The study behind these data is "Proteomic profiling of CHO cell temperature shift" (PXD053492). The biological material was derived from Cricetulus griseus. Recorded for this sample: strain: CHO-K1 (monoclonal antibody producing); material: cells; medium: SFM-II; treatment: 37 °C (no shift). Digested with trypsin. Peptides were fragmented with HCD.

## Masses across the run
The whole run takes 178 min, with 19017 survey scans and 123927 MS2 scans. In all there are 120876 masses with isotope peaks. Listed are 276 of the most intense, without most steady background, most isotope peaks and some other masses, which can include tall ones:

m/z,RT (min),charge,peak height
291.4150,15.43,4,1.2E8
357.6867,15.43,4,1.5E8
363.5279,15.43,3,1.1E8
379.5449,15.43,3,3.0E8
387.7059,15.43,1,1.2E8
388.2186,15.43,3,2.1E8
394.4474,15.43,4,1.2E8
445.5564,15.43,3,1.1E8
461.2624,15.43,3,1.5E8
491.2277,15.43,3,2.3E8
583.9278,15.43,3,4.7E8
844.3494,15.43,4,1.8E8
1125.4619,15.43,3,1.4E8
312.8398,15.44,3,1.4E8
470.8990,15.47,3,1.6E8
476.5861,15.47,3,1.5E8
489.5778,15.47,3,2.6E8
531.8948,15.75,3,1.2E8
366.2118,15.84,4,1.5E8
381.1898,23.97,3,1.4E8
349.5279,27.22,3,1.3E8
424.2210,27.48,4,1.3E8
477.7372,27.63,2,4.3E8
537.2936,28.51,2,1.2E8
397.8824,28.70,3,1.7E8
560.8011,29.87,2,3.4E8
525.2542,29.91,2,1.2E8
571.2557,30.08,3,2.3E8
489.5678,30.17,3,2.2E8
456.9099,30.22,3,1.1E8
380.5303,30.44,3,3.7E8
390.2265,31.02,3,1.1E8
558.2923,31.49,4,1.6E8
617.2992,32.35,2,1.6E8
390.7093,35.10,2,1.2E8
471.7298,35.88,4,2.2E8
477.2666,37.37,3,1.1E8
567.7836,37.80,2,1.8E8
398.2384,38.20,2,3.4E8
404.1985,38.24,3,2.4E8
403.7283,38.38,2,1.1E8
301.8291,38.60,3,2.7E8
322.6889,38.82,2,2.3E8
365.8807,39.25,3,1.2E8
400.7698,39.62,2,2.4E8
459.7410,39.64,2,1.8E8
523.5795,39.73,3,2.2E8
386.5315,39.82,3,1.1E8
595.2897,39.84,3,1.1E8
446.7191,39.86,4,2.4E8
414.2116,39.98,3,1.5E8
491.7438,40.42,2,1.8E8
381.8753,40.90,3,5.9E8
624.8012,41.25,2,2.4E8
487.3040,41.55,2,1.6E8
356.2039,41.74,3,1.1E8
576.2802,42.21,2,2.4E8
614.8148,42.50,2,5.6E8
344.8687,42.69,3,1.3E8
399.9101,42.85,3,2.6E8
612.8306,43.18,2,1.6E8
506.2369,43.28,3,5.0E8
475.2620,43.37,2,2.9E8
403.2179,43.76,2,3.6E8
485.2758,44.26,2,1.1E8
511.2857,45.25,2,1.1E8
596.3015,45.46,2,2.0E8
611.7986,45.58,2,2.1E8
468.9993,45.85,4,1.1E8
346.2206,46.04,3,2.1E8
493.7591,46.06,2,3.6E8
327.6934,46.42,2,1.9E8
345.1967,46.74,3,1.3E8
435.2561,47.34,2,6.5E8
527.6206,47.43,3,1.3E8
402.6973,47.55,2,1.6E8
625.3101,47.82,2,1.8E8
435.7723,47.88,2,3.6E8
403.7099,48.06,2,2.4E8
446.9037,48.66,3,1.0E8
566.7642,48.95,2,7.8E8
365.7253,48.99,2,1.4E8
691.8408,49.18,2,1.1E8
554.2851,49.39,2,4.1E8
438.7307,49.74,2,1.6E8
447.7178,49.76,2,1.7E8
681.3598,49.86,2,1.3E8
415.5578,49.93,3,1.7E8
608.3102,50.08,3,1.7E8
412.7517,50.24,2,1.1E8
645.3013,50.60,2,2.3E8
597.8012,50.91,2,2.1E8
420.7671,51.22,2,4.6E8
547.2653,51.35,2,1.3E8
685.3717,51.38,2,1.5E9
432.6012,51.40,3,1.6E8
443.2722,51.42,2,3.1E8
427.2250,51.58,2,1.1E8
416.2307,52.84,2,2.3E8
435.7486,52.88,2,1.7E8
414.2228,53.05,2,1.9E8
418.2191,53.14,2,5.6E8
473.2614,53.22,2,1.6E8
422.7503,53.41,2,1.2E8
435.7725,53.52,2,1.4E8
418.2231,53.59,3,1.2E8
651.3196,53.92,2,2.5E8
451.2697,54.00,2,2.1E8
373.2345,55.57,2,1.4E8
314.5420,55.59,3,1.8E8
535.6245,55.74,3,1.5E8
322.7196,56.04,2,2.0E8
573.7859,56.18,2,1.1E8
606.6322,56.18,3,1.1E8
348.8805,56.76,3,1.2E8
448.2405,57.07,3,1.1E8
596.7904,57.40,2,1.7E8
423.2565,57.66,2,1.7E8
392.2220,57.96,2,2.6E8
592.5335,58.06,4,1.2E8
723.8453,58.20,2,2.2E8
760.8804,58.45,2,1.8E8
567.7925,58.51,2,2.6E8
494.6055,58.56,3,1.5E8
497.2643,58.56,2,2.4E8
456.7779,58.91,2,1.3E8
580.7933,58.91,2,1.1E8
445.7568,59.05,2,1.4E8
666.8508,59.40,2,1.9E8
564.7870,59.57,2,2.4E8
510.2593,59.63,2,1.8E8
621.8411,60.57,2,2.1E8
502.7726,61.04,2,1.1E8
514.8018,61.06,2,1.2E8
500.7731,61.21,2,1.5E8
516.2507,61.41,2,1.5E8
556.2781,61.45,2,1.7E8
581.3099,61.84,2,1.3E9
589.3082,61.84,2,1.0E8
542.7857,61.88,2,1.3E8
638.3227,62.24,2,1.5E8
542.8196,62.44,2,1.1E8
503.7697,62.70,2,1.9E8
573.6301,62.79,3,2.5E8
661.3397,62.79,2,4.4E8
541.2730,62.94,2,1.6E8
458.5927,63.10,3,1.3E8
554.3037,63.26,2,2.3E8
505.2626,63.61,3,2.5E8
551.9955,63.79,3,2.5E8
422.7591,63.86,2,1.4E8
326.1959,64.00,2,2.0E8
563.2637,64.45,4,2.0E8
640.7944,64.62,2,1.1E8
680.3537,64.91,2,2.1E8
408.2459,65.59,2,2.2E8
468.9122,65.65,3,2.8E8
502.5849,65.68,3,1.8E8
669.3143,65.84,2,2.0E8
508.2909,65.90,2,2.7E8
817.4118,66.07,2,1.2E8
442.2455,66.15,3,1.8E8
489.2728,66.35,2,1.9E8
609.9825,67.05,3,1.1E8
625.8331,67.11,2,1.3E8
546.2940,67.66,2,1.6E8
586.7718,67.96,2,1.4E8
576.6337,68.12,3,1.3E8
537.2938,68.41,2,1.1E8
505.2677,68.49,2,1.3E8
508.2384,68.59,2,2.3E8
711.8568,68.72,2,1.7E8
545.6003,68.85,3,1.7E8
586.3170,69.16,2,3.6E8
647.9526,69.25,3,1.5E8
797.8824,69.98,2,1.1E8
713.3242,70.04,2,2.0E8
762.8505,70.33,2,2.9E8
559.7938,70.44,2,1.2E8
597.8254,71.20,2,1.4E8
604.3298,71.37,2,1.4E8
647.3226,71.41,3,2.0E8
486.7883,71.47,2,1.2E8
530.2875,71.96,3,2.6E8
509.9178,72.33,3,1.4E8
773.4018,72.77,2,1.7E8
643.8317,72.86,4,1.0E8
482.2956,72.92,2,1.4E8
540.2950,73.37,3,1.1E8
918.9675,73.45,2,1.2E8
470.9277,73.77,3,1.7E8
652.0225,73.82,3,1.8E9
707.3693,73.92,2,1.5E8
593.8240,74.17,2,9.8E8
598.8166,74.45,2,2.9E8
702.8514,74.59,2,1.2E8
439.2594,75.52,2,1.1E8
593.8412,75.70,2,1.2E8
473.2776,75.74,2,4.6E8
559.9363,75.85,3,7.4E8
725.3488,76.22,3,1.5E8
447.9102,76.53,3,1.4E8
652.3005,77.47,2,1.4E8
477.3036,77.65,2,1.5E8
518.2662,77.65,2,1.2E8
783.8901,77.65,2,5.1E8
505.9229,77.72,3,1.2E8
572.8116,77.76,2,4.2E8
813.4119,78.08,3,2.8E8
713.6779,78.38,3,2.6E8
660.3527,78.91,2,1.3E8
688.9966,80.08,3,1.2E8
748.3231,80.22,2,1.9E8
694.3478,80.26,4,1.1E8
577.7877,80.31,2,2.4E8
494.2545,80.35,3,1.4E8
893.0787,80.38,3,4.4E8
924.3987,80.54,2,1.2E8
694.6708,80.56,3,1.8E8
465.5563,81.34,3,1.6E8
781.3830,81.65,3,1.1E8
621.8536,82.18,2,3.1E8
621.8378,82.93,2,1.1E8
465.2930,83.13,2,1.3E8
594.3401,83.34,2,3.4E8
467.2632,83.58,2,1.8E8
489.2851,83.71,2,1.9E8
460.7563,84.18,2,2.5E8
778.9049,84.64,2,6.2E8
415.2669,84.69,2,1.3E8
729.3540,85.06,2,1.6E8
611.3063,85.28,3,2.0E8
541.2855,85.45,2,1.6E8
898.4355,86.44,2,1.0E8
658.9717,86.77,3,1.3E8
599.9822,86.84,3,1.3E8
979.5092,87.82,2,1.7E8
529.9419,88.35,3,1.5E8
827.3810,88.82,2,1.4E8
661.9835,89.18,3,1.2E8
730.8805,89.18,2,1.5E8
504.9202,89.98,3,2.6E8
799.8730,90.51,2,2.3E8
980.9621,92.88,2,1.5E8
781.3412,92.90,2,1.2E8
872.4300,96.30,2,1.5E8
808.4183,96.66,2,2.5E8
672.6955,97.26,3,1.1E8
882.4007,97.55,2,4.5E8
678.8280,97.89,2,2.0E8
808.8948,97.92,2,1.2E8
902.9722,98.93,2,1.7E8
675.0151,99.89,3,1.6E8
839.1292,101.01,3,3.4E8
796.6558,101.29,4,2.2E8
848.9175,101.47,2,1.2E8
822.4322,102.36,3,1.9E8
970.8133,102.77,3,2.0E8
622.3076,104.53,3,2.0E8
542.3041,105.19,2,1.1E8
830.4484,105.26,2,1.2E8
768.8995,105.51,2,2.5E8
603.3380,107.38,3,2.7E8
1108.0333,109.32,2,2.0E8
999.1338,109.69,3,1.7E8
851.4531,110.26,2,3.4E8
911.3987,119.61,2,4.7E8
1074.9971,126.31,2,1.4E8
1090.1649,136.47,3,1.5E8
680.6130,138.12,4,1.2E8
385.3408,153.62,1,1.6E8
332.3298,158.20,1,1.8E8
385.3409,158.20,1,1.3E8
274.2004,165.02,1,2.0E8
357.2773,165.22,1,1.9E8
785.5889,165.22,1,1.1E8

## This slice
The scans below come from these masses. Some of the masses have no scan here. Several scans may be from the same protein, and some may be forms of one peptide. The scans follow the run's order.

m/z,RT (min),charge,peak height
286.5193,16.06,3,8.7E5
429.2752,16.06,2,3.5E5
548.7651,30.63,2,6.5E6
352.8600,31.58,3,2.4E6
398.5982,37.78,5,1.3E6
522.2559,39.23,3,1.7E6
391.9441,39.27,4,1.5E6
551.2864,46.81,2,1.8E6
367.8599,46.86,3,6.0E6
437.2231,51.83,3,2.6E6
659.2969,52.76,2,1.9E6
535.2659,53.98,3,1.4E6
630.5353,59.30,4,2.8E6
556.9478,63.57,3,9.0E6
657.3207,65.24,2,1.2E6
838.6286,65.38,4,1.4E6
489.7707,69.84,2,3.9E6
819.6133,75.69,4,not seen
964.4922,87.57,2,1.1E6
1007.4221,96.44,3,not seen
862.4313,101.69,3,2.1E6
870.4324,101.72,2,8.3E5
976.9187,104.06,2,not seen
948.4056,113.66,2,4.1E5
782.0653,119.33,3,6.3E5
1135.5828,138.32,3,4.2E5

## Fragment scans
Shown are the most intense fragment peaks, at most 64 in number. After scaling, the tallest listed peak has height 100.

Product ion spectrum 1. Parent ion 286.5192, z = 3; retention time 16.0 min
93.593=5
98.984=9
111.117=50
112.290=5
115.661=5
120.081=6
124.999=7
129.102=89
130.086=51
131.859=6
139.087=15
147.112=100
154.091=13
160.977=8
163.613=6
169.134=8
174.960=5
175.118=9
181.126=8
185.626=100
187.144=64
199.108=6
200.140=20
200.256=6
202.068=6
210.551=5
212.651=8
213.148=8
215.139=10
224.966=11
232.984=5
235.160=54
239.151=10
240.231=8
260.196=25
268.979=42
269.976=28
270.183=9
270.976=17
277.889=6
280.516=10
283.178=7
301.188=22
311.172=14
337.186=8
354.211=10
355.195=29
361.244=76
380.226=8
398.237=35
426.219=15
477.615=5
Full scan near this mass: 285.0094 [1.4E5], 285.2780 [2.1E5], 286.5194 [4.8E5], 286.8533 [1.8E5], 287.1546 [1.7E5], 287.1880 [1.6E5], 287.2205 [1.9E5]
Ion assignments: [(147.11, "y1"), (260.20, "y2"), (361.24, "y3"), (181.13, "y3++"), (200.14, "b2"), (301.19, "b3"), (398.24, "b4"), (129.10, "y1-H2O"), (130.09, "y1-NH3"), (270.18, "y5-H2O++"), (283.18, "b3-H2O"), (380.23, "b4-H2O"), (280.52, "parent-H2O+++")]
Proposed sequence: AKTPVTLK
Assignment confidence: 0.99
Alternatives: n/a

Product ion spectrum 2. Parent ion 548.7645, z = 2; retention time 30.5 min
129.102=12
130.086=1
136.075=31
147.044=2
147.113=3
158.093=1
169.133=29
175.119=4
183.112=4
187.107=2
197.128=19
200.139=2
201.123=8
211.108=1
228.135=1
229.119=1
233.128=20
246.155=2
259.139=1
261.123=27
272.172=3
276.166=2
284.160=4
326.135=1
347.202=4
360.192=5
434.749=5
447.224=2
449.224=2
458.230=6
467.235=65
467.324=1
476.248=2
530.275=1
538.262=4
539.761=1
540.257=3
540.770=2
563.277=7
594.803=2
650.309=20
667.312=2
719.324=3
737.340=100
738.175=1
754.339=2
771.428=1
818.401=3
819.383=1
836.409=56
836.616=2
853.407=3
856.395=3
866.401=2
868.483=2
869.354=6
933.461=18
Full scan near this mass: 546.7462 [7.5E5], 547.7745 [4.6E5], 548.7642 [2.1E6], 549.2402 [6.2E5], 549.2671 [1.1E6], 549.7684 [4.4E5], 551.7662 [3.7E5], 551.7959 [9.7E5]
Ion assignments: [(175.12, "y1"), (276.17, "y2"), (347.20, "y3"), (476.25, "y4"), (563.28, "y5"), (650.31, "y6"), (737.34, "y7"), (836.41, "y8"), (933.46, "y9"), (467.24, "y9++"), (261.12, "b2"), (360.19, "b3"), (447.22, "b4"), (158.09, "y1-NH3"), (259.14, "y2-NH3"), (458.23, "y4-H2O"), (719.32, "y7-H2O"), (818.40, "y8-H2O"), (819.38, "y8-NH3"), (233.13, "a2"), (539.76, "parent-H2O++"), (540.26, "parent-NH3++"), (169.13, "int. PV-CO"), (187.11, "int. VS"), (197.13, "int. PV"), (284.16, "int. PVS"), (136.08, "imm Y")]
Proposed sequence: YPVSSSEATR
Assignment confidence: 0.99
Alternatives: n/a

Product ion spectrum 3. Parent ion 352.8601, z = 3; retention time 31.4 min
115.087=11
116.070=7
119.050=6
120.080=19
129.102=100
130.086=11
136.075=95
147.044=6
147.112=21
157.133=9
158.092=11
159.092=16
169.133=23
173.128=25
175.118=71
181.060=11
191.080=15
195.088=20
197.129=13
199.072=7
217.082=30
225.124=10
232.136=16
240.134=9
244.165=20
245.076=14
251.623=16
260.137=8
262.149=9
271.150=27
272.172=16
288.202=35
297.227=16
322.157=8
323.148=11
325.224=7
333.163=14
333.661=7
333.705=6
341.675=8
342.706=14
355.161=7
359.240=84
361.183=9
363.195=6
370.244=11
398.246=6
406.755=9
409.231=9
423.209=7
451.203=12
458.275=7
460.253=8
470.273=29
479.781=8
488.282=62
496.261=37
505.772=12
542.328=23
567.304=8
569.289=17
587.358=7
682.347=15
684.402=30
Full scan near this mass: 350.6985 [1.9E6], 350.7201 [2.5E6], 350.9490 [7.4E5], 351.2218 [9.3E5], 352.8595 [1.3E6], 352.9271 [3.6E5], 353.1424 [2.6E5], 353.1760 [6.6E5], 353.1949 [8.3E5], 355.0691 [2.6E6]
Ion assignments: [(175.12, "y1"), (288.20, "y2"), (359.24, "y3"), (488.28, "y4"), (684.40, "y6"), (342.71, "y6++"), (406.76, "y7++"), (245.08, "b2"), (569.29, "b5"), (158.09, "y1-NH3"), (470.27, "y4-H2O"), (355.16, "b3-H2O"), (217.08, "a2"), (325.22, "int. KPV")]
Proposed sequence: DEKPVEAIR
Assignment confidence: 0.99
Alternatives: n/a

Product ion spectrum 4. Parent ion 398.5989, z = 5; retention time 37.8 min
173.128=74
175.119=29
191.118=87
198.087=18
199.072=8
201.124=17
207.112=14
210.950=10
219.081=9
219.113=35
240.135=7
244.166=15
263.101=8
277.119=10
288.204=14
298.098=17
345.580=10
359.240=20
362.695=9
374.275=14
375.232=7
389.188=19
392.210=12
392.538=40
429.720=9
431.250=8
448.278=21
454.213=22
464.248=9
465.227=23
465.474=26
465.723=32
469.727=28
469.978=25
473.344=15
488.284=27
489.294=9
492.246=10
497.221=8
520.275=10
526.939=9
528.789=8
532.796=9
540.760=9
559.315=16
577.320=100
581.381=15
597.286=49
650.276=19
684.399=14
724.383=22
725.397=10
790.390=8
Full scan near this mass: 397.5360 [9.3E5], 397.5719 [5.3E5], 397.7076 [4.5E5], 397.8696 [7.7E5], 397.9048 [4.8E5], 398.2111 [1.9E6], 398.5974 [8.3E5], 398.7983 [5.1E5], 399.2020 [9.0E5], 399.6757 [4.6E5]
Compared with scan 3, the neutral mass is about 932.40 Da heavier. The peaks in common include scan 3's y1, y2, y3, y4 and y6.
Ion assignments: [(175.12, "y1"), (288.20, "y2"), (359.24, "y3"), (488.28, "y4"), (684.40, "y6"), (528.79, "y9++"), (526.94, "y13+++"), (520.28, "y9-NH3++")]
Proposed sequence: IC[Carbamidomethyl]HC[Carbamidomethyl]FSKDEKPVEAIR
Assignment confidence: 0.90
Alternatives: n/a

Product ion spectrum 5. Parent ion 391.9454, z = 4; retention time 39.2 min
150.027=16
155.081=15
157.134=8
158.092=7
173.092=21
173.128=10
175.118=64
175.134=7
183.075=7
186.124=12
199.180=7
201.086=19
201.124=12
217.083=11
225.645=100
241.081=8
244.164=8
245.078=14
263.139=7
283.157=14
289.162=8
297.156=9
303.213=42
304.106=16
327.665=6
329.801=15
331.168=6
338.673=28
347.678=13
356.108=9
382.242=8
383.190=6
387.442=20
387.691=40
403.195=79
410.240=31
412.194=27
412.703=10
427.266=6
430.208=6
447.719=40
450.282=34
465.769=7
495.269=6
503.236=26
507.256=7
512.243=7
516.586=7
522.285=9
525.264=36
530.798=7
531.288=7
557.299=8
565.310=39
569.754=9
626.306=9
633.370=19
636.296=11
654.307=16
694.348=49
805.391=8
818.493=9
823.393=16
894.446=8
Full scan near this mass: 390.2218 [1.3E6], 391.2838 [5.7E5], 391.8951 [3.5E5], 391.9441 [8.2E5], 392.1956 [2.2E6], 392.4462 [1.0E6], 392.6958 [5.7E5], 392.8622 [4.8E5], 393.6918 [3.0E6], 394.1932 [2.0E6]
Ion assignments: [(175.12, "y1"), (303.21, "y2"), (450.28, "y3"), (225.65, "y3++"), (565.31, "y4"), (283.16, "y4++"), (694.35, "y5"), (347.68, "y5++"), (823.39, "y6"), (412.19, "y6++"), (447.72, "y7++"), (512.24, "y8++"), (569.75, "y9++"), (427.27, "b4"), (338.67, "y5-H2O++"), (805.39, "y6-H2O"), (403.20, "y6-H2O++"), (503.24, "y8-H2O++"), (297.16, "b3-NH3"), (410.24, "b4-NH3"), (525.26, "b5-NH3"), (263.14, "b5-NH3++"), (654.31, "b6-NH3"), (158.09, "a2"), (387.44, "parent-H2O++++"), (387.69, "parent-NH3++++"), (173.09, "int. EA-CO"), (183.08, "int. EA-H2O"), (186.12, "int. GK"), (201.09, "int. EA"), (217.08, "int. DE-CO"), (245.08, "int. DE")]
Proposed sequence: QGKLDEAEEDFKR
Assignment confidence: 0.99
Alternatives: n/a

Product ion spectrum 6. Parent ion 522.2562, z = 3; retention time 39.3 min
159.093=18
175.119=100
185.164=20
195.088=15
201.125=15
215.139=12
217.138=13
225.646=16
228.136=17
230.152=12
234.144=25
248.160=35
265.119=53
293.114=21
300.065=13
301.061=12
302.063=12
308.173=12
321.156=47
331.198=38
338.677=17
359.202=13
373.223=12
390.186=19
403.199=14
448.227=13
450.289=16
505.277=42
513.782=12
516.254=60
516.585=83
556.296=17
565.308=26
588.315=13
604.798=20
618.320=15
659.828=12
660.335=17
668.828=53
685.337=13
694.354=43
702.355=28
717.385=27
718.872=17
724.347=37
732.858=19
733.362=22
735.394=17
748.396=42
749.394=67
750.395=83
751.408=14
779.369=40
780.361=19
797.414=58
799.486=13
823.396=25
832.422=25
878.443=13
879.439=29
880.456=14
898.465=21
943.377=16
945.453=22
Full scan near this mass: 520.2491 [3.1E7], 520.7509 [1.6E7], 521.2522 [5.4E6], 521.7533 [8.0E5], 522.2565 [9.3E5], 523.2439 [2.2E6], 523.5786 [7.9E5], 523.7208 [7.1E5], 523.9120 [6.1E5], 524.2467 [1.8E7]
Same neutral mass as scan 5, at another charge and at about the same time. Shared peaks include scan 5's y1, y3, y3++, y4, y5 and y6.
Ion assignments: [(175.12, "y1"), (450.29, "y3"), (225.65, "y3++"), (565.31, "y4"), (694.35, "y5"), (823.40, "y6"), (338.68, "y5-H2O++"), (403.20, "y6-H2O++"), (516.25, "parent-H2O+++"), (516.59, "parent-NH3+++")]
Proposed sequence: QGKLDEAEEDFKR
Assignment confidence: 0.90
Alternatives: n/a

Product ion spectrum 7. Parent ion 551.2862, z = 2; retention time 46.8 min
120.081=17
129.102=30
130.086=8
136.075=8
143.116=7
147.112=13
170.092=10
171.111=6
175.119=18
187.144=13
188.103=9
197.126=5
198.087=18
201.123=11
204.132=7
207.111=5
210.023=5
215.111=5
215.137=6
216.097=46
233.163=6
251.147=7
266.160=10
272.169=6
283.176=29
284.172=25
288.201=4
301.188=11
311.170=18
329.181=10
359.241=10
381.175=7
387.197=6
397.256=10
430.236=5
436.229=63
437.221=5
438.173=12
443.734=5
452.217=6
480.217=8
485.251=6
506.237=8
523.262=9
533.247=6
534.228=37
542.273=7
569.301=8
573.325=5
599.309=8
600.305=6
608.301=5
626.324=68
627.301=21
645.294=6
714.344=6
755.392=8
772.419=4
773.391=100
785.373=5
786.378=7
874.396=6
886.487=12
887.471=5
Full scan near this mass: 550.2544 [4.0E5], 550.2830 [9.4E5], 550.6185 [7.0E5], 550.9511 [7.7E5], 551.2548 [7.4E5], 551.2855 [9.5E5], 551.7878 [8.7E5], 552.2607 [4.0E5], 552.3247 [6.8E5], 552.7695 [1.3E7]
Ion assignments: [(147.11, "y1"), (284.17, "y2"), (397.26, "y3"), (569.30, "y5"), (626.32, "y6"), (773.39, "y7"), (387.20, "y7++"), (886.49, "y8"), (443.73, "y8++"), (216.10, "b3"), (329.18, "b4"), (129.10, "y1-H2O"), (130.09, "y1-NH3"), (266.16, "y2-H2O"), (755.39, "y7-H2O"), (198.09, "b3-H2O"), (311.17, "b4-H2O"), (188.10, "a3"), (301.19, "a4"), (542.27, "parent-H2O++"), (187.14, "int. TL-CO"), (197.13, "int. TL-H2O"), (215.14, "int. TL"), (120.08, "imm F")]
Proposed sequence: GGTLFGGDIHK
Assignment confidence: 0.99
Alternatives: n/a

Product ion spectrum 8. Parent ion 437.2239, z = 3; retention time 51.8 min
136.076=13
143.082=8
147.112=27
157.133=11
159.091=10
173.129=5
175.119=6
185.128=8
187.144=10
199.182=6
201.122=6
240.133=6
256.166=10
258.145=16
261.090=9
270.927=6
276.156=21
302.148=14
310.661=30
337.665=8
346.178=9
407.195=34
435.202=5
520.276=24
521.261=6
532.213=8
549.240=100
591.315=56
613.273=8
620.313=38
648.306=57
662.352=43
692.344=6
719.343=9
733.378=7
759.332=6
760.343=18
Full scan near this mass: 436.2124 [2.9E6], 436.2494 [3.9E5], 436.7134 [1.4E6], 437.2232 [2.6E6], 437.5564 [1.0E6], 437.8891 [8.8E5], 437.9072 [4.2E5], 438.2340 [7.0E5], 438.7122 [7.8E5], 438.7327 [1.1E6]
Ion assignments: [(147.11, "y1"), (276.16, "y2"), (407.20, "y3"), (520.28, "y4"), (591.32, "y5"), (662.35, "y6"), (435.20, "b3"), (549.24, "b4"), (648.31, "b5"), (719.34, "b6"), (258.15, "y2-H2O"), (532.21, "b4-NH3"), (620.31, "a5"), (143.08, "int. AA"), (157.13, "int. AL-CO"), (185.13, "int. AL"), (256.17, "int. AAL"), (261.09, "int. ME"), (136.08, "imm Y")]
Proposed sequence: YRDNVAALMEK
Assignment confidence: 0.99
Alternatives: n/a

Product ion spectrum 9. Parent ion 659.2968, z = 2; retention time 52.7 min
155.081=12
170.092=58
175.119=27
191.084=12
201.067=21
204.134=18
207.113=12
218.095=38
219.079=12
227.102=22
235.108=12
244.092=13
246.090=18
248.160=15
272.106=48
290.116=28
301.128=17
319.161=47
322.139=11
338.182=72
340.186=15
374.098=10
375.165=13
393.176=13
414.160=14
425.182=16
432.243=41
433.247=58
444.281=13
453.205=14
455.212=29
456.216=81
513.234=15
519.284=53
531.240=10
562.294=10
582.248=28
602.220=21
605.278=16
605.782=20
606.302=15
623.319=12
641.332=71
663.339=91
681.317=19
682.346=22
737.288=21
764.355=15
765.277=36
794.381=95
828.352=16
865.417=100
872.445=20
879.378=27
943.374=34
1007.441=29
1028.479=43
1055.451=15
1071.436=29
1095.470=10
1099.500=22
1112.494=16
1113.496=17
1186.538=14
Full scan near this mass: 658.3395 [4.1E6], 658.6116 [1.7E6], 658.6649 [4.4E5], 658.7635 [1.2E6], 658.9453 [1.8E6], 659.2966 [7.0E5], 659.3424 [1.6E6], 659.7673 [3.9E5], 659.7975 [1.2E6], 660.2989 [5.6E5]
Ion assignments: [(175.12, "y1"), (519.28, "y5"), (663.34, "y7"), (794.38, "y8"), (865.42, "y9"), (1028.48, "y10"), (1186.54, "y12"), (219.08, "b2"), (290.12, "b3"), (201.07, "b2-H2O"), (272.11, "b3-H2O"), (191.08, "a2"), (322.14, "int. SAY"), (393.18, "int. SAYA")]
Proposed sequence: MSAYAMGSSTVGR
Assignment confidence: 0.99
Alternatives: n/a
Probable second peptide in the scan: NMQDM[Oxidation]VEDYR, charge 2, m/z 658.76; its peaks: b2 246.09, y2 338.18, y3 453.21, y4 582.25, y5 681.32, y6 828.35, y7 943.37, y8 1071.44

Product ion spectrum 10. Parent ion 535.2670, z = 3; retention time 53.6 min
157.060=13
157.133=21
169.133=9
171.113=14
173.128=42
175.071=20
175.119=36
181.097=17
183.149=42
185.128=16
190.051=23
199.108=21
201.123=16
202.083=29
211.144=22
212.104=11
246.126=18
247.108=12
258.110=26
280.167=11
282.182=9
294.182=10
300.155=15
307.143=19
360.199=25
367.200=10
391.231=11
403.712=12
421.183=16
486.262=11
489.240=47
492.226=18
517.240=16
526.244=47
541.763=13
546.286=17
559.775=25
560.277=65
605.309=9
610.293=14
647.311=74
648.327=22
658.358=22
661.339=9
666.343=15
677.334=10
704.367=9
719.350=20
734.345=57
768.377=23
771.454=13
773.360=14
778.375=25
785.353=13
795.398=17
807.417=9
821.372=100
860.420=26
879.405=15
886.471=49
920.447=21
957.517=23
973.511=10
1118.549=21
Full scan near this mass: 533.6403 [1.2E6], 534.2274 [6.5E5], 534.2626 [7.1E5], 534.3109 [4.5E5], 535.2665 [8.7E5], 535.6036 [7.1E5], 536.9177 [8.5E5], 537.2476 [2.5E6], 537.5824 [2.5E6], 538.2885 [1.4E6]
Ion assignments: [(175.12, "y1"), (360.20, "y3"), (489.24, "y4"), (560.28, "y5"), (647.31, "y6"), (734.35, "y7"), (821.37, "y8"), (920.45, "y9"), (1118.55, "y11"), (559.78, "y11++"), (175.07, "b2"), (486.26, "b5"), (157.06, "b2-H2O"), (258.11, "b3-H2O"), (666.34, "b7-H2O")]
Proposed sequence: SSTPLPTVSSSAENAR
Assignment confidence: 0.99
Alternatives: n/a

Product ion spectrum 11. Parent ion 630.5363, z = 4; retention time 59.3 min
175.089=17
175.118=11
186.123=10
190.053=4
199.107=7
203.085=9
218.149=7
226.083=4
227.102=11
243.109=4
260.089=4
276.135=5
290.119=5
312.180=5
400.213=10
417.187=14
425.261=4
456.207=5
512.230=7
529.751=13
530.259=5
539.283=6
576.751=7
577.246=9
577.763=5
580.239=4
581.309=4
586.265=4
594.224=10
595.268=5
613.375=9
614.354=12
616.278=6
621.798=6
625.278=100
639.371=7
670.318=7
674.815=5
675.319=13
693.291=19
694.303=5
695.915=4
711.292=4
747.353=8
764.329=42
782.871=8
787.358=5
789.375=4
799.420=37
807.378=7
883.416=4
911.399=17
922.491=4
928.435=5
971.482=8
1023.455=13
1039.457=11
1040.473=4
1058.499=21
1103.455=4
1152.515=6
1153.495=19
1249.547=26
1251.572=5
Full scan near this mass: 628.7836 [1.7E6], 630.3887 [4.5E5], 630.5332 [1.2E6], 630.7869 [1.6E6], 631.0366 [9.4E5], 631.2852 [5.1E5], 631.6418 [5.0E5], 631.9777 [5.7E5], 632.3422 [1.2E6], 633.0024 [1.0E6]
Ion assignments: [(218.15, "y2"), (539.28, "y5"), (670.32, "y6"), (807.38, "y7"), (1023.46, "y9"), (512.23, "y9++"), (576.75, "y10++"), (1249.55, "y11"), (625.28, "y11++"), (417.19, "y11+++"), (674.82, "y12++"), (586.27, "b12++"), (789.38, "y7-H2O"), (616.28, "y11-H2O++"), (787.36, "y14-NH3++"), (226.08, "b3-H2O"), (594.22, "b7-H2O"), (693.29, "b8-H2O"), (764.33, "b9-H2O"), (911.40, "b10-H2O"), (456.21, "b10-H2O++"), (1039.46, "b11-H2O"), (1153.50, "b12-H2O"), (577.25, "b12-H2O++"), (675.32, "b14-H2O++"), (199.11, "int. PE-CO"), (227.10, "int. PE"), (243.11, "int. QN"), (276.14, "int. FQ")]
Proposed sequence: EGGSGSHVAFQNVPESEHMSSFAK
Assignment confidence: 0.90
Alternatives: n/a

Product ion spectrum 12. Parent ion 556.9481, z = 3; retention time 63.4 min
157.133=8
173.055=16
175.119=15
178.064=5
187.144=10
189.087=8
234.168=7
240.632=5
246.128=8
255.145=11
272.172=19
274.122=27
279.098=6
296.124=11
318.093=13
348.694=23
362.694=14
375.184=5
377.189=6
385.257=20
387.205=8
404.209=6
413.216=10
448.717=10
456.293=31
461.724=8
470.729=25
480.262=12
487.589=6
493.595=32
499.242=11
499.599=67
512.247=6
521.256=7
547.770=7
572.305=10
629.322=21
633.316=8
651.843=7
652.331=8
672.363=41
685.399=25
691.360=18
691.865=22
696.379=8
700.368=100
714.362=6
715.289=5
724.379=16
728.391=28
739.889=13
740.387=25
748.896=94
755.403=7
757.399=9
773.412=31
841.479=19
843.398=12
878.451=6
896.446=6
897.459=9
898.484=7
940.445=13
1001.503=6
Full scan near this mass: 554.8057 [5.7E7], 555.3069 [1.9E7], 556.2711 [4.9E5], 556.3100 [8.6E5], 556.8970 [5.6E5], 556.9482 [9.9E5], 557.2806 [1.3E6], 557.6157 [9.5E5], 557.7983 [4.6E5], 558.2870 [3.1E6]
Ion assignments: [(175.12, "y1"), (272.17, "y2"), (385.26, "y3"), (456.29, "y4"), (672.36, "y6"), (773.41, "y7"), (387.21, "y7++"), (651.84, "y11++"), (700.37, "y12++"), (748.90, "y13++"), (499.60, "y13+++"), (173.06, "b2"), (375.18, "b7++"), (448.72, "b8++"), (499.24, "b9++"), (255.15, "y2-NH3"), (755.40, "y7-H2O"), (691.36, "y12-H2O++"), (691.87, "y12-NH3++"), (739.89, "y13-H2O++"), (740.39, "y13-NH3++"), (724.38, "int. PPREPF")]
Proposed sequence: GDPPREPFTDTALPR
Assignment confidence: 0.99
Alternatives: n/a

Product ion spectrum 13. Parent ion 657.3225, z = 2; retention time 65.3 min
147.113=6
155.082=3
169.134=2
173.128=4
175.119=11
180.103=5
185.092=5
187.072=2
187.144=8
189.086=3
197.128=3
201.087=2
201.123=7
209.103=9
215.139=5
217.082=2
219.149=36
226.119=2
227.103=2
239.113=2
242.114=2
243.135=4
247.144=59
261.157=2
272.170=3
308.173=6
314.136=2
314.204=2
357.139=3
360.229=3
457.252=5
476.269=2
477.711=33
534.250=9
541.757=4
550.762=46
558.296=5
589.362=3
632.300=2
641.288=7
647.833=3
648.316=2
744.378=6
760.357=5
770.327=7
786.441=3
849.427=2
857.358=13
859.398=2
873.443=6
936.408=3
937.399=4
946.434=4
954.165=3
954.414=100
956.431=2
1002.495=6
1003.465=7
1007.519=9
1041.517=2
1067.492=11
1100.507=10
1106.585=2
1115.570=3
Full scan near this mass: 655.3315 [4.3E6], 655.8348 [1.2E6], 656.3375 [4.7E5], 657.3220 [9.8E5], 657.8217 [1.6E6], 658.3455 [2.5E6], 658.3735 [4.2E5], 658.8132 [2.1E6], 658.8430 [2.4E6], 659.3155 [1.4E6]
Ion assignments: [(175.12, "y1"), (641.29, "y5"), (770.33, "y6"), (857.36, "y7"), (954.41, "y8"), (477.71, "y8++"), (1067.49, "y9"), (534.25, "y9++"), (247.14, "b2"), (360.23, "b3"), (936.41, "y8-H2O"), (937.40, "y8-NH3"), (219.15, "a2"), (648.32, "parent-H2O++"), (185.09, "int. PS"), (189.09, "int. ST"), (217.08, "int. SE"), (261.16, "int. FI"), (314.14, "int. PSE")]
Proposed sequence: VFIPSESTYDR
Assignment confidence: 0.99
Alternatives: n/a

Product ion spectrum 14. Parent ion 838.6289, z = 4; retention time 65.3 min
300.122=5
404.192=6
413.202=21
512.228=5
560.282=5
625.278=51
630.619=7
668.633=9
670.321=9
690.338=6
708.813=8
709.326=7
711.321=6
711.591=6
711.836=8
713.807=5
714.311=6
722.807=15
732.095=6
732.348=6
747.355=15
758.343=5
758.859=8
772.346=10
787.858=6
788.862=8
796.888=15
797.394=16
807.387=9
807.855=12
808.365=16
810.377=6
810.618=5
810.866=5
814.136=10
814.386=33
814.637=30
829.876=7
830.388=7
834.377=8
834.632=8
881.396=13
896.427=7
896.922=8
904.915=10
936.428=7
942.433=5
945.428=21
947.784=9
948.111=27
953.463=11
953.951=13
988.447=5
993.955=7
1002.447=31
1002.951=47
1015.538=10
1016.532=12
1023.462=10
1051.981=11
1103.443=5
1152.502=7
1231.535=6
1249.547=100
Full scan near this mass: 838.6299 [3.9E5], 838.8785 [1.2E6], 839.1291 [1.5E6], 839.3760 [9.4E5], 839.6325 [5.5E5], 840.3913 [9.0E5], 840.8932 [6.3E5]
Ion assignments: [(670.32, "y6"), (807.39, "y7"), (404.19, "y7++"), (936.43, "y8"), (1023.46, "y9"), (512.23, "y9++"), (1152.50, "y10"), (1249.55, "y11"), (625.28, "y11++"), (904.92, "y16++"), (711.32, "y19+++"), (947.78, "y27+++"), (722.81, "b14++"), (772.35, "b15++"), (807.86, "b16++"), (881.40, "b17++"), (945.43, "b18++"), (630.62, "b18+++"), (1002.45, "b19++"), (668.63, "b19+++"), (1051.98, "b20++"), (1231.54, "y11-H2O"), (413.20, "b4-H3PO4"), (713.81, "b14-H2O++"), (758.86, "b16-H3PO4++"), (896.43, "b18-H3PO4++"), (953.46, "b19-H3PO4++"), (814.14, "parent-H3PO4++++"), (834.38, "parent-NH3++++"), (714.31, "b14-H2O++ iso1"), (814.39, "parent-H3PO4++++ iso1"), (814.64, "parent-H3PO4++++ iso2"), (834.63, "parent-NH3++++ iso1"), (896.92, "b18-H3PO4++ iso1"), (948.11, "y27+++ iso1"), (1002.95, "b19++ iso1")]
Proposed sequence: LSET[Phospho]PPKEGGSGSHVAFQNVPESEHMSSFAK
Assignment confidence: 0.30
Alternatives: LS[Phospho]ETPPKEGGSGSHVAFQNVPESEHMSSFAK (0.30); LSETPPKEGGS[Phospho]GSHVAFQNVPESEHMSSFAK (0.15); LSETPPKEGGSGS[Phospho]HVAFQNVPESEHMSSFAK (0.10)
Too few site-determining ions to place the modification firmly.

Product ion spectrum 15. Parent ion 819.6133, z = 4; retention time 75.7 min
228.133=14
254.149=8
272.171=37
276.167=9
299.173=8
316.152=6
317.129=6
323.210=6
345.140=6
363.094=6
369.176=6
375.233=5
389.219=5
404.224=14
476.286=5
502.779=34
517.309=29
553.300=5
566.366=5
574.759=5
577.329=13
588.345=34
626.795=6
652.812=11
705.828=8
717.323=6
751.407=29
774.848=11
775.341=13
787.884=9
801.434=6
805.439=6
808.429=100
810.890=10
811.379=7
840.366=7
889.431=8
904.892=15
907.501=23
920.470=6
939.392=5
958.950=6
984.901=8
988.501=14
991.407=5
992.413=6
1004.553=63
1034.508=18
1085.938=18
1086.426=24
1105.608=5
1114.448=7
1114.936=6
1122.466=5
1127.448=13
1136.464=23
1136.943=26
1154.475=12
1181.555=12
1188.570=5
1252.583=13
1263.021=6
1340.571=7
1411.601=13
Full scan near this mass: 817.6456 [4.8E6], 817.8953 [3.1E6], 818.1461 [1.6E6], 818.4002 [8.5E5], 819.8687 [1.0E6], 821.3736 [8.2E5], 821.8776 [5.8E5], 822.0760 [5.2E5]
Ion assignments: [(276.17, "y2"), (404.22, "y3"), (517.31, "y4"), (588.35, "y5"), (751.41, "y6"), (808.43, "y7"), (907.50, "y8"), (1004.55, "y9"), (502.78, "y9++"), (1105.61, "y10"), (553.30, "y10++"), (889.43, "b8"), (988.50, "b9"), (574.76, "b10++"), (652.81, "b12++"), (717.32, "b13++"), (774.85, "b14++"), (840.37, "b15++"), (904.89, "b16++"), (984.90, "b17++"), (1085.94, "b19++"), (1136.46, "b20++"), (1263.02, "b23++"), (1127.45, "b20-H2O++"), (254.15, "int. PVG"), (317.13, "int. VC[Carbamidomethyl]G"), (363.09, "int. C[Carbamidomethyl]SD")]
Proposed sequence: KKEAEDSTVC[Carbamidomethyl]GVEDMEC[Carbamidomethyl]SDTPVGYAIQTR
Assignment confidence: 0.99
Alternatives: n/a

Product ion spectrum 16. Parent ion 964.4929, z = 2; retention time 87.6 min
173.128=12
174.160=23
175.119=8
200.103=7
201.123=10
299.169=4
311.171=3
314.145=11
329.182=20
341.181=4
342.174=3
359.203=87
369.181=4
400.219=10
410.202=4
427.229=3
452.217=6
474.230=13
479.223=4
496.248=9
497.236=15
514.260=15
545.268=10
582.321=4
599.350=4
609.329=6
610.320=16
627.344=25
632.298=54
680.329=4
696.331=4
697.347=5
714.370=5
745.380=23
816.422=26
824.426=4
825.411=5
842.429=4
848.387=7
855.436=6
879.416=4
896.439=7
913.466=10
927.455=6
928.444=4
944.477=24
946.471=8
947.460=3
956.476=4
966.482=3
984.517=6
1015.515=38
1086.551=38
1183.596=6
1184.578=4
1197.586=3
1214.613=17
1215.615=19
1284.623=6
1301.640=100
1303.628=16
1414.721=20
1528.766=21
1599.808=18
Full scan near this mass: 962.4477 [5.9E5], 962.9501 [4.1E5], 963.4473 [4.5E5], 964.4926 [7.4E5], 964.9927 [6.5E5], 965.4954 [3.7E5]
Ion assignments: [(175.12, "y1"), (359.20, "y3"), (474.23, "y4"), (545.27, "y5"), (632.30, "y6"), (745.38, "y7"), (816.42, "y8"), (944.48, "y9"), (1015.52, "y10"), (1086.55, "y11"), (1214.61, "y12"), (1301.64, "y13"), (1414.72, "y14"), (1528.77, "y15"), (1599.81, "y16"), (201.12, "b2"), (329.18, "b3"), (400.22, "b4"), (514.26, "b5"), (627.34, "b6"), (714.37, "b7"), (842.43, "b8"), (913.47, "b9"), (984.52, "b10"), (1183.60, "b12"), (342.17, "y3-NH3"), (927.46, "y9-NH3"), (1197.59, "y12-NH3"), (1284.62, "y13-NH3"), (855.44, "y17-H2O++"), (311.17, "b3-H2O"), (496.25, "b5-H2O"), (497.24, "b5-NH3"), (609.33, "b6-H2O"), (610.32, "b6-NH3"), (697.35, "b7-NH3"), (824.43, "b8-H2O"), (825.41, "b8-NH3"), (896.44, "b9-NH3"), (173.13, "a2"), (599.35, "a6"), (200.10, "int. QA"), (299.17, "int. ANI"), (314.15, "int. QAN"), (427.23, "int. LQAN"), (1215.62, "y12 iso1")]
Proposed sequence: SLQANISQAAQAISADPSR
Assignment confidence: 0.99
Alternatives: n/a

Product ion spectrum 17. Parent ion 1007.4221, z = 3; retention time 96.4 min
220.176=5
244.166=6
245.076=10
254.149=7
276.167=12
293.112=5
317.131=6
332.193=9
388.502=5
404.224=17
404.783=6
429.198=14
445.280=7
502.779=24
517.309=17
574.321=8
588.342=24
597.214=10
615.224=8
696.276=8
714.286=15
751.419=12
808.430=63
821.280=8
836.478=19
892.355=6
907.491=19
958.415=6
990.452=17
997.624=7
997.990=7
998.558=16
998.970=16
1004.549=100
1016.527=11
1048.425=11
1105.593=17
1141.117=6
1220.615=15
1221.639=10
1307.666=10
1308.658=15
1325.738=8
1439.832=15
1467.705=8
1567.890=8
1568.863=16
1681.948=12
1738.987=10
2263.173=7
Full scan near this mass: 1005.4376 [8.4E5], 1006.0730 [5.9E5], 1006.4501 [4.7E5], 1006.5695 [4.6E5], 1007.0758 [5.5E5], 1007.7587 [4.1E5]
Ion assignments: [(276.17, "y2"), (404.22, "y3"), (517.31, "y4"), (588.34, "y5"), (751.42, "y6"), (808.43, "y7"), (907.49, "y8"), (1004.55, "y9"), (502.78, "y9++"), (1105.59, "y10"), (1220.62, "y11"), (1307.67, "y12"), (1467.71, "y13"), (1048.43, "b10"), (615.22, "b6-H2O"), (714.29, "b7-H2O"), (245.08, "int. ED"), (254.15, "int. PVG")]
Proposed sequence: EAEDSTVC[Carbamidomethyl]GVEDMEC[Carbamidomethyl]SDTPVGYAIQTR via the M+1 peak
Assignment confidence: 0.99
Alternatives: n/a

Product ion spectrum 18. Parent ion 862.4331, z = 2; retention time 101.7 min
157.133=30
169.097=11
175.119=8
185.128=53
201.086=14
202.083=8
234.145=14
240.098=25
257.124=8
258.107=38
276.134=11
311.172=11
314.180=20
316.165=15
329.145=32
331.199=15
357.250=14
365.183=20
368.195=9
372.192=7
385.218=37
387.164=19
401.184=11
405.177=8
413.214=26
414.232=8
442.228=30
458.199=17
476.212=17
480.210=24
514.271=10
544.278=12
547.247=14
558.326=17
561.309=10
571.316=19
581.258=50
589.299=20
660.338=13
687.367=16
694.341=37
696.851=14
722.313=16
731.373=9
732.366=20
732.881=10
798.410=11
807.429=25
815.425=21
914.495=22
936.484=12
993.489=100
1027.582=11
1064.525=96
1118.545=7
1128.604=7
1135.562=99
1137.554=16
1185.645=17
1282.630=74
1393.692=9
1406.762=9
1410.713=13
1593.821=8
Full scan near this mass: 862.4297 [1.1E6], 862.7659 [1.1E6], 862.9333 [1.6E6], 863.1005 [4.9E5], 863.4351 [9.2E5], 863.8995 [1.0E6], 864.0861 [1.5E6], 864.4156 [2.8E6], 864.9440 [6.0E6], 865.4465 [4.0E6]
Ion assignments: [(234.15, "y2"), (365.18, "y3"), (480.21, "y4"), (581.26, "y5"), (694.34, "y6"), (807.43, "y7"), (993.49, "y9"), (1064.53, "y10"), (1135.56, "y11"), (1282.63, "y12"), (185.13, "b2"), (442.23, "b4"), (589.30, "b5"), (660.34, "b6"), (731.37, "b7"), (1118.55, "y11-NH3"), (157.13, "a2"), (414.23, "a4"), (201.09, "int. AE"), (240.10, "int. EQ-H2O"), (258.11, "int. EQ"), (276.13, "int. QF"), (329.15, "int. AEQ"), (387.16, "int. EQF-H2O"), (405.18, "int. EQF"), (476.21, "int. AEQF")]
Proposed sequence: LAEQFAAGEIITDMSK
Assignment confidence: 0.99
Alternatives: n/a
Probable second peptide in the scan: AGGAGVPAFYTSTGYGTLVQEGGSPIK, charge 3, m/z 862.43; its peaks: b4 257.12, y3 357.25, b6 413.21, y6 558.33, y7 687.37, y8 815.43, y9 914.50, y12 1185.65

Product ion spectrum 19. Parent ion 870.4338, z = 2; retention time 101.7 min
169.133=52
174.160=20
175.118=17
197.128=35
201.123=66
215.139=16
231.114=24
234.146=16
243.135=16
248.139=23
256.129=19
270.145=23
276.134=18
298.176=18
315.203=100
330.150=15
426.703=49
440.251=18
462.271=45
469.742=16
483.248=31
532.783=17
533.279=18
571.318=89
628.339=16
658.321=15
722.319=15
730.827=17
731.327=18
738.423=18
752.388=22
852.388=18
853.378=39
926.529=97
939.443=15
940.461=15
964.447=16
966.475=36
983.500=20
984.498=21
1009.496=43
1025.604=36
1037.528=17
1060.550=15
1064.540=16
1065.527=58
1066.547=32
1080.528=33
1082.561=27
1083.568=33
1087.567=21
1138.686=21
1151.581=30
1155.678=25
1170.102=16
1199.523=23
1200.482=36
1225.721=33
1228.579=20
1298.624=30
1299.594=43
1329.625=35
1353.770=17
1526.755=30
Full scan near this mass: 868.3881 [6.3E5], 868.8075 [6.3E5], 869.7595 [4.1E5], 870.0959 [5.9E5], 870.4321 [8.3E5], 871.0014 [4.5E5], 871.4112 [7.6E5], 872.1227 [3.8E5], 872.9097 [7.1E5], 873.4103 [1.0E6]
Compared with scan 18, the neutral mass is about 16.00 Da heavier. Recurring here: that scan's y2. Shifted by that mass: that scan's y9 to 1009.50, y10 to 1080.53, y11 to 1151.58, y12 to 1298.62.
Ion assignments: [(234.15, "y2"), (1009.50, "y9"), (1080.53, "y10"), (1151.58, "y11"), (1298.62, "y12"), (1087.57, "y11-CH4SO")]
Proposed sequence: LAEQFAAGEIITDM[Oxidation]SK
Assignment confidence: 0.90
Alternatives: n/a
Probable second peptide in the scan: QFASLEHGIVPVTSDC[Carbamidomethyl]QYLFPAK, charge 3, m/z 869.76; its peaks: b2 276.13, y3 315.20, y4 462.27, y6 738.42, b9 983.50, b10 1082.56, y10 1228.58, y11 1329.63

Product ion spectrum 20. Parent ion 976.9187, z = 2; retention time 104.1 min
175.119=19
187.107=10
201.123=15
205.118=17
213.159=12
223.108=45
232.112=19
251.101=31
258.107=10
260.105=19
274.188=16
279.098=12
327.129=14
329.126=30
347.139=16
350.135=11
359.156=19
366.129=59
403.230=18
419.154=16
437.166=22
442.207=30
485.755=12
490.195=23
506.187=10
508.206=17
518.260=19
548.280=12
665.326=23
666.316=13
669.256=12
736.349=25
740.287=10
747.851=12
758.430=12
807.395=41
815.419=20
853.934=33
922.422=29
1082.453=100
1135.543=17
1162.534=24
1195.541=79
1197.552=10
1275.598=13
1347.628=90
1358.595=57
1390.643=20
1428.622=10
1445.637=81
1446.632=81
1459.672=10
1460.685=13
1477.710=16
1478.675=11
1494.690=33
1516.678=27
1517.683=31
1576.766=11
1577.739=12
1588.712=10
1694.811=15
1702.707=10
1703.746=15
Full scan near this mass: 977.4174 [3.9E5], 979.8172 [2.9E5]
Ion assignments: [(175.12, "y1"), (274.19, "y2"), (403.23, "y3"), (518.26, "y4"), (665.33, "y5"), (736.35, "y6"), (807.40, "y7"), (922.42, "y8"), (1082.45, "y9"), (1195.54, "y10"), (1358.60, "y11"), (1445.64, "y12"), (1516.68, "y13"), (1702.71, "y15"), (251.10, "b2"), (366.13, "b3"), (437.17, "b4"), (508.21, "b5"), (1428.62, "y12-NH3"), (419.15, "b4-H2O"), (490.20, "b5-H2O"), (740.29, "b7-H2O"), (223.11, "a2"), (258.11, "int. DAA"), (279.10, "int. YD"), (350.14, "int. YDA"), (1446.63, "y12 iso1"), (1517.68, "y13 iso1")]
Proposed sequence: SYDAASYLC[Carbamidomethyl]DAAFDEVR
Assignment confidence: 0.99
Alternatives: n/a

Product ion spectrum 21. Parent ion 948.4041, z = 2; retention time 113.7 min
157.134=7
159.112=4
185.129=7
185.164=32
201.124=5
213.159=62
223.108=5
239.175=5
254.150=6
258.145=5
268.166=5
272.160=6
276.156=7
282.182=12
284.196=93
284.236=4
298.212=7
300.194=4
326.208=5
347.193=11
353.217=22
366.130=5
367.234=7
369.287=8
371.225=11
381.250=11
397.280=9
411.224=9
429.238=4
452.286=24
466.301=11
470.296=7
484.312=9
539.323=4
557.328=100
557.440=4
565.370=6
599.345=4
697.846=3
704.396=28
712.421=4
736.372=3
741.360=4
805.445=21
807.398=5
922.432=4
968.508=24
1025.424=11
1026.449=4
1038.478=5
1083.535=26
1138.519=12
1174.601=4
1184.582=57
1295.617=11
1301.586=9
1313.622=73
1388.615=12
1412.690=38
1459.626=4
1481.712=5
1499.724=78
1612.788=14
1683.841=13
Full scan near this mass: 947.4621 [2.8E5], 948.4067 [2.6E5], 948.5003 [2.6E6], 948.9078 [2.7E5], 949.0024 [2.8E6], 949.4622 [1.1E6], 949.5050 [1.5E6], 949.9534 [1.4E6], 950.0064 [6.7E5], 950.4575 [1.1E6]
Compared with scan 20, this peptide measures about 57.03 Da lighter. The peaks in common include scan 20's b3, y7 and y8. Moved by the same mass: scan 20's y9 to 1025.42, y10 to 1138.52, y11 to 1301.59, y12 to 1388.62.
Ion assignments: [(736.37, "y6"), (807.40, "y7"), (922.43, "y8"), (1025.42, "y9"), (1138.52, "y10"), (1301.59, "y11"), (1388.62, "y12"), (366.13, "b3"), (223.11, "a2")]
Proposed sequence: SYDAASYLCDAAFDEVR
Assignment confidence: 0.80
Alternatives: n/a

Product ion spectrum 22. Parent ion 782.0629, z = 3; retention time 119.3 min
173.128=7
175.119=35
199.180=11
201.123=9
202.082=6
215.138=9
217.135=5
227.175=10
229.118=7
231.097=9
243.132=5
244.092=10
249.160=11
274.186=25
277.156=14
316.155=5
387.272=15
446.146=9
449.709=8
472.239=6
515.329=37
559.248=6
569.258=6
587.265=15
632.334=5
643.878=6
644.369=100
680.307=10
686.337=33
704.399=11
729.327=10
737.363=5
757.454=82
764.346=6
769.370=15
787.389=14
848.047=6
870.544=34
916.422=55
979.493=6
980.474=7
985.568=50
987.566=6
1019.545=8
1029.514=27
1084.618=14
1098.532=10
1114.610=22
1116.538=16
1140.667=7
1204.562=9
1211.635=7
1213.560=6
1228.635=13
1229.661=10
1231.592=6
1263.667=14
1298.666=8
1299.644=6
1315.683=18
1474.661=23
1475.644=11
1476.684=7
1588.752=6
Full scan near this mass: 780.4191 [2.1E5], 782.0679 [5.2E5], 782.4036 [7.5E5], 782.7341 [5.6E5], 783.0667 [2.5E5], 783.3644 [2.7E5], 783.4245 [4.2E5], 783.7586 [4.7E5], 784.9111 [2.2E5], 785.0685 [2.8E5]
Ion assignments: [(175.12, "y1"), (274.19, "y2"), (387.27, "y3"), (515.33, "y4"), (644.37, "y5"), (757.45, "y6"), (870.54, "y7"), (985.57, "y8"), (1114.61, "y9"), (1228.64, "y10"), (1315.68, "y11"), (472.24, "b4"), (587.27, "b5"), (686.34, "b6"), (787.39, "b7"), (916.42, "b8"), (1029.51, "b9"), (1116.54, "b10"), (680.31, "b12++"), (1474.66, "b13"), (1211.64, "y10-NH3"), (1298.67, "y11-NH3"), (569.26, "b5-H2O"), (769.37, "b7-H2O"), (449.71, "b8-H2O++"), (1098.53, "b10-H2O"), (1213.56, "b11-NH3"), (729.33, "b13-NH3++"), (173.13, "int. VT-CO"), (199.18, "int. LL-CO"), (201.12, "int. VT"), (202.08, "int. SN"), (215.14, "int. EL-CO"), (227.18, "int. LL"), (229.12, "int. DL"), (231.10, "int. TE"), (243.13, "int. EL"), (244.09, "int. NE")]
Proposed sequence: KDDLDVTELSNEDLLEQLVR
Assignment confidence: 0.99
Alternatives: n/a

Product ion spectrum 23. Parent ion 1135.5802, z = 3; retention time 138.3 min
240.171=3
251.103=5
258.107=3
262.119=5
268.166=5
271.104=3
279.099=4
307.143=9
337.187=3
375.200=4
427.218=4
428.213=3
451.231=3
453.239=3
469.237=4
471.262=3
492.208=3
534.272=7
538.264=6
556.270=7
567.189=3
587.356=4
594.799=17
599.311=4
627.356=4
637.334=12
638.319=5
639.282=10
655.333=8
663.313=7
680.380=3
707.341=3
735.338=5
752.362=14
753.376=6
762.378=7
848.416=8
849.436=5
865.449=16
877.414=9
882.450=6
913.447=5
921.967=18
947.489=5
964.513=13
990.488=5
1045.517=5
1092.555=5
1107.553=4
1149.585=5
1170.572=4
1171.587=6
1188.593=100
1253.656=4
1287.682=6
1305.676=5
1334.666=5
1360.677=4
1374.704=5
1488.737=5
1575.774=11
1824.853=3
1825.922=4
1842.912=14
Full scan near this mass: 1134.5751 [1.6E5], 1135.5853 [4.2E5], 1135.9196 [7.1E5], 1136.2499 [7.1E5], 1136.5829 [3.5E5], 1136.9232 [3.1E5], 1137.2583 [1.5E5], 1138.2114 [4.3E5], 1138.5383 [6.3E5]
Ion assignments: [(307.14, "y2"), (534.27, "y4"), (663.31, "y5"), (762.38, "y6"), (877.41, "y7"), (990.49, "y8"), (1188.59, "y10"), (594.80, "y10++"), (1287.68, "y11"), (1374.70, "y12"), (1488.74, "y13"), (1575.77, "y14"), (1842.91, "y17"), (921.97, "y17++"), (279.10, "b2"), (492.21, "b4"), (639.28, "b5"), (752.36, "b6"), (865.45, "b7"), (964.51, "b8"), (1092.56, "b9"), (1149.59, "b10"), (1305.68, "b12"), (1170.57, "y10-H2O"), (1171.59, "y10-NH3"), (1825.92, "y17-NH3"), (913.45, "y17-NH3++"), (735.34, "b6-NH3"), (848.42, "b7-NH3"), (947.49, "b8-NH3"), (251.10, "a2"), (262.12, "int. NF"), (268.17, "int. LPG"), (375.20, "int. NFL"), (427.22, "int. PTLD"), (469.24, "int. PGISN"), (556.27, "int. PGISNS"), (655.33, "int. PTLDVE")]
Proposed sequence: DYVNFLLVQGGVGSLPGISNSVPTLDVENIC[Carbamidomethyl]K
Assignment confidence: 0.99
Alternatives: n/a

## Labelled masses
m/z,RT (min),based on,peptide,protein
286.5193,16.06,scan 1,AKTPVTLK,"Lamina-associated polypeptide 2, isoforms beta/delta/epsilon/gamma (A0A061ILB0)"
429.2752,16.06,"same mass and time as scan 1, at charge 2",AKTPVTLK,"Lamina-associated polypeptide 2, isoforms beta/delta/epsilon/gamma (A0A061ILB0)"
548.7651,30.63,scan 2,YPVSSSEATR,"Lamina-associated polypeptide 2, isoforms beta/delta/epsilon/gamma (A0A061ILB0)"
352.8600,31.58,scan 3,DEKPVEAIR,Dnajc3
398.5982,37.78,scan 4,IC[Carbamidomethyl]HC[Carbamidomethyl]FSKDEKPVEAIR,Dnajc3
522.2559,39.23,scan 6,QGKLDEAEEDFKR,Dnajc3
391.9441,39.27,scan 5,QGKLDEAEEDFKR,Dnajc3
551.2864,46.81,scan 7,GGTLFGGDIHK,"Lamina-associated polypeptide 2, isoforms beta/delta/epsilon/gamma (A0A061ILB0)"
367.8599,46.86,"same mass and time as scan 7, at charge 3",GGTLFGGDIHK,"Lamina-associated polypeptide 2, isoforms beta/delta/epsilon/gamma (A0A061ILB0)"
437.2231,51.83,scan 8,YRDNVAALMEK,Vrk1
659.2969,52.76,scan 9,MSAYAMGSSTVGR,"Lamina-associated polypeptide 2, isoforms beta/delta/epsilon/gamma (A0A061ILB0)"
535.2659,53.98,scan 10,SSTPLPTVSSSAENAR,"Lamina-associated polypeptide 2, isoforms beta/delta/epsilon/gamma (A0A061ILB0)"
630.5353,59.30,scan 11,EGGSGSHVAFQNVPESEHMSSFAK,"Lamina-associated polypeptide 2, isoforms beta/delta/epsilon/gamma (A0A061ILB0)"
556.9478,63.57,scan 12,GDPPREPFTDTALPR,"Lamina-associated polypeptide 2, isoforms beta/delta/epsilon/gamma (A0A061ILB0)"
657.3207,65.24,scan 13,VFIPSESTYDR,"Lamina-associated polypeptide 2, isoforms beta/delta/epsilon/gamma (A0A061ILB0)"
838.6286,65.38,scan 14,LSET[Phospho]PPKEGGSGSHVAFQNVPESEHMSSFAK (site uncertain),"Lamina-associated polypeptide 2, isoforms beta/delta/epsilon/gamma (A0A061ILB0)"
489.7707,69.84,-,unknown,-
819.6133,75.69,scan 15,KKEAEDSTVC[Carbamidomethyl]GVEDMEC[Carbamidomethyl]SDTPVGYAIQTR,Vrk1
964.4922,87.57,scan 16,SLQANISQAAQAISADPSR,"Lamina-associated polypeptide 2, isoforms beta/delta/epsilon/gamma (A0A061ILB0)"
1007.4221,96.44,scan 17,EAEDSTVC[Carbamidomethyl]GVEDMEC[Carbamidomethyl]SDTPVGYAIQTR via the M+1 peak,Vrk1
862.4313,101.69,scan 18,LAEQFAAGEIITDMSK,Vrk1
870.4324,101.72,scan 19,LAEQFAAGEIITDM[Oxidation]SK,Vrk1
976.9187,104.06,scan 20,SYDAASYLC[Carbamidomethyl]DAAFDEVR,"Lamina-associated polypeptide 2, isoforms beta/delta/epsilon/gamma (A0A061ILB0)"
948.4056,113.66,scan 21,SYDAASYLCDAAFDEVR (uncertain),"Lamina-associated polypeptide 2, isoforms beta/delta/epsilon/gamma (A0A061ILB0), if the peptide is right"
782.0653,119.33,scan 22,KDDLDVTELSNEDLLEQLVR,"Lamina-associated polypeptide 2, isoforms beta/delta/epsilon/gamma (A0A061ILB0)"
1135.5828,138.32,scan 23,DYVNFLLVQGGVGSLPGISNSVPTLDVENIC[Carbamidomethyl]K,"Lamina-associated polypeptide 2, isoforms beta/delta/epsilon/gamma (A0A061ILB0)"

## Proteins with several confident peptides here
- Scans 1, 2, 7, 9, 10, 11, 12, 13, 14, 16, 20, 22 and 23: 13 peptides of Lamina-associated polypeptide 2, isoforms beta/delta/epsilon/gamma (H671_1g3499, A0A061ILB0). These scans cover residues 106-125, 157-172, 247-261, 274-284, 377-408, 430-460, 518-527, 590-608, 619-648, 673-683 and 718-725 of its 965 residues. Scan 21 may belong here too.
- Scans 3, 4, 5 and 6: 3 peptides of DnaJ homolog subfamily C member 3 (Dnajc3, A0A8C2MIN1). These scans cover residues 118-130 and 312-327 of its 504 residues.
- Scans 8, 15, 17, 18 and 19: 4 peptides of Serine/threonine-protein kinase VRK1 (Vrk1, A0A8C2M2U9). These scans cover residues 19-34, 278-288 and 359-387 of its 443 residues.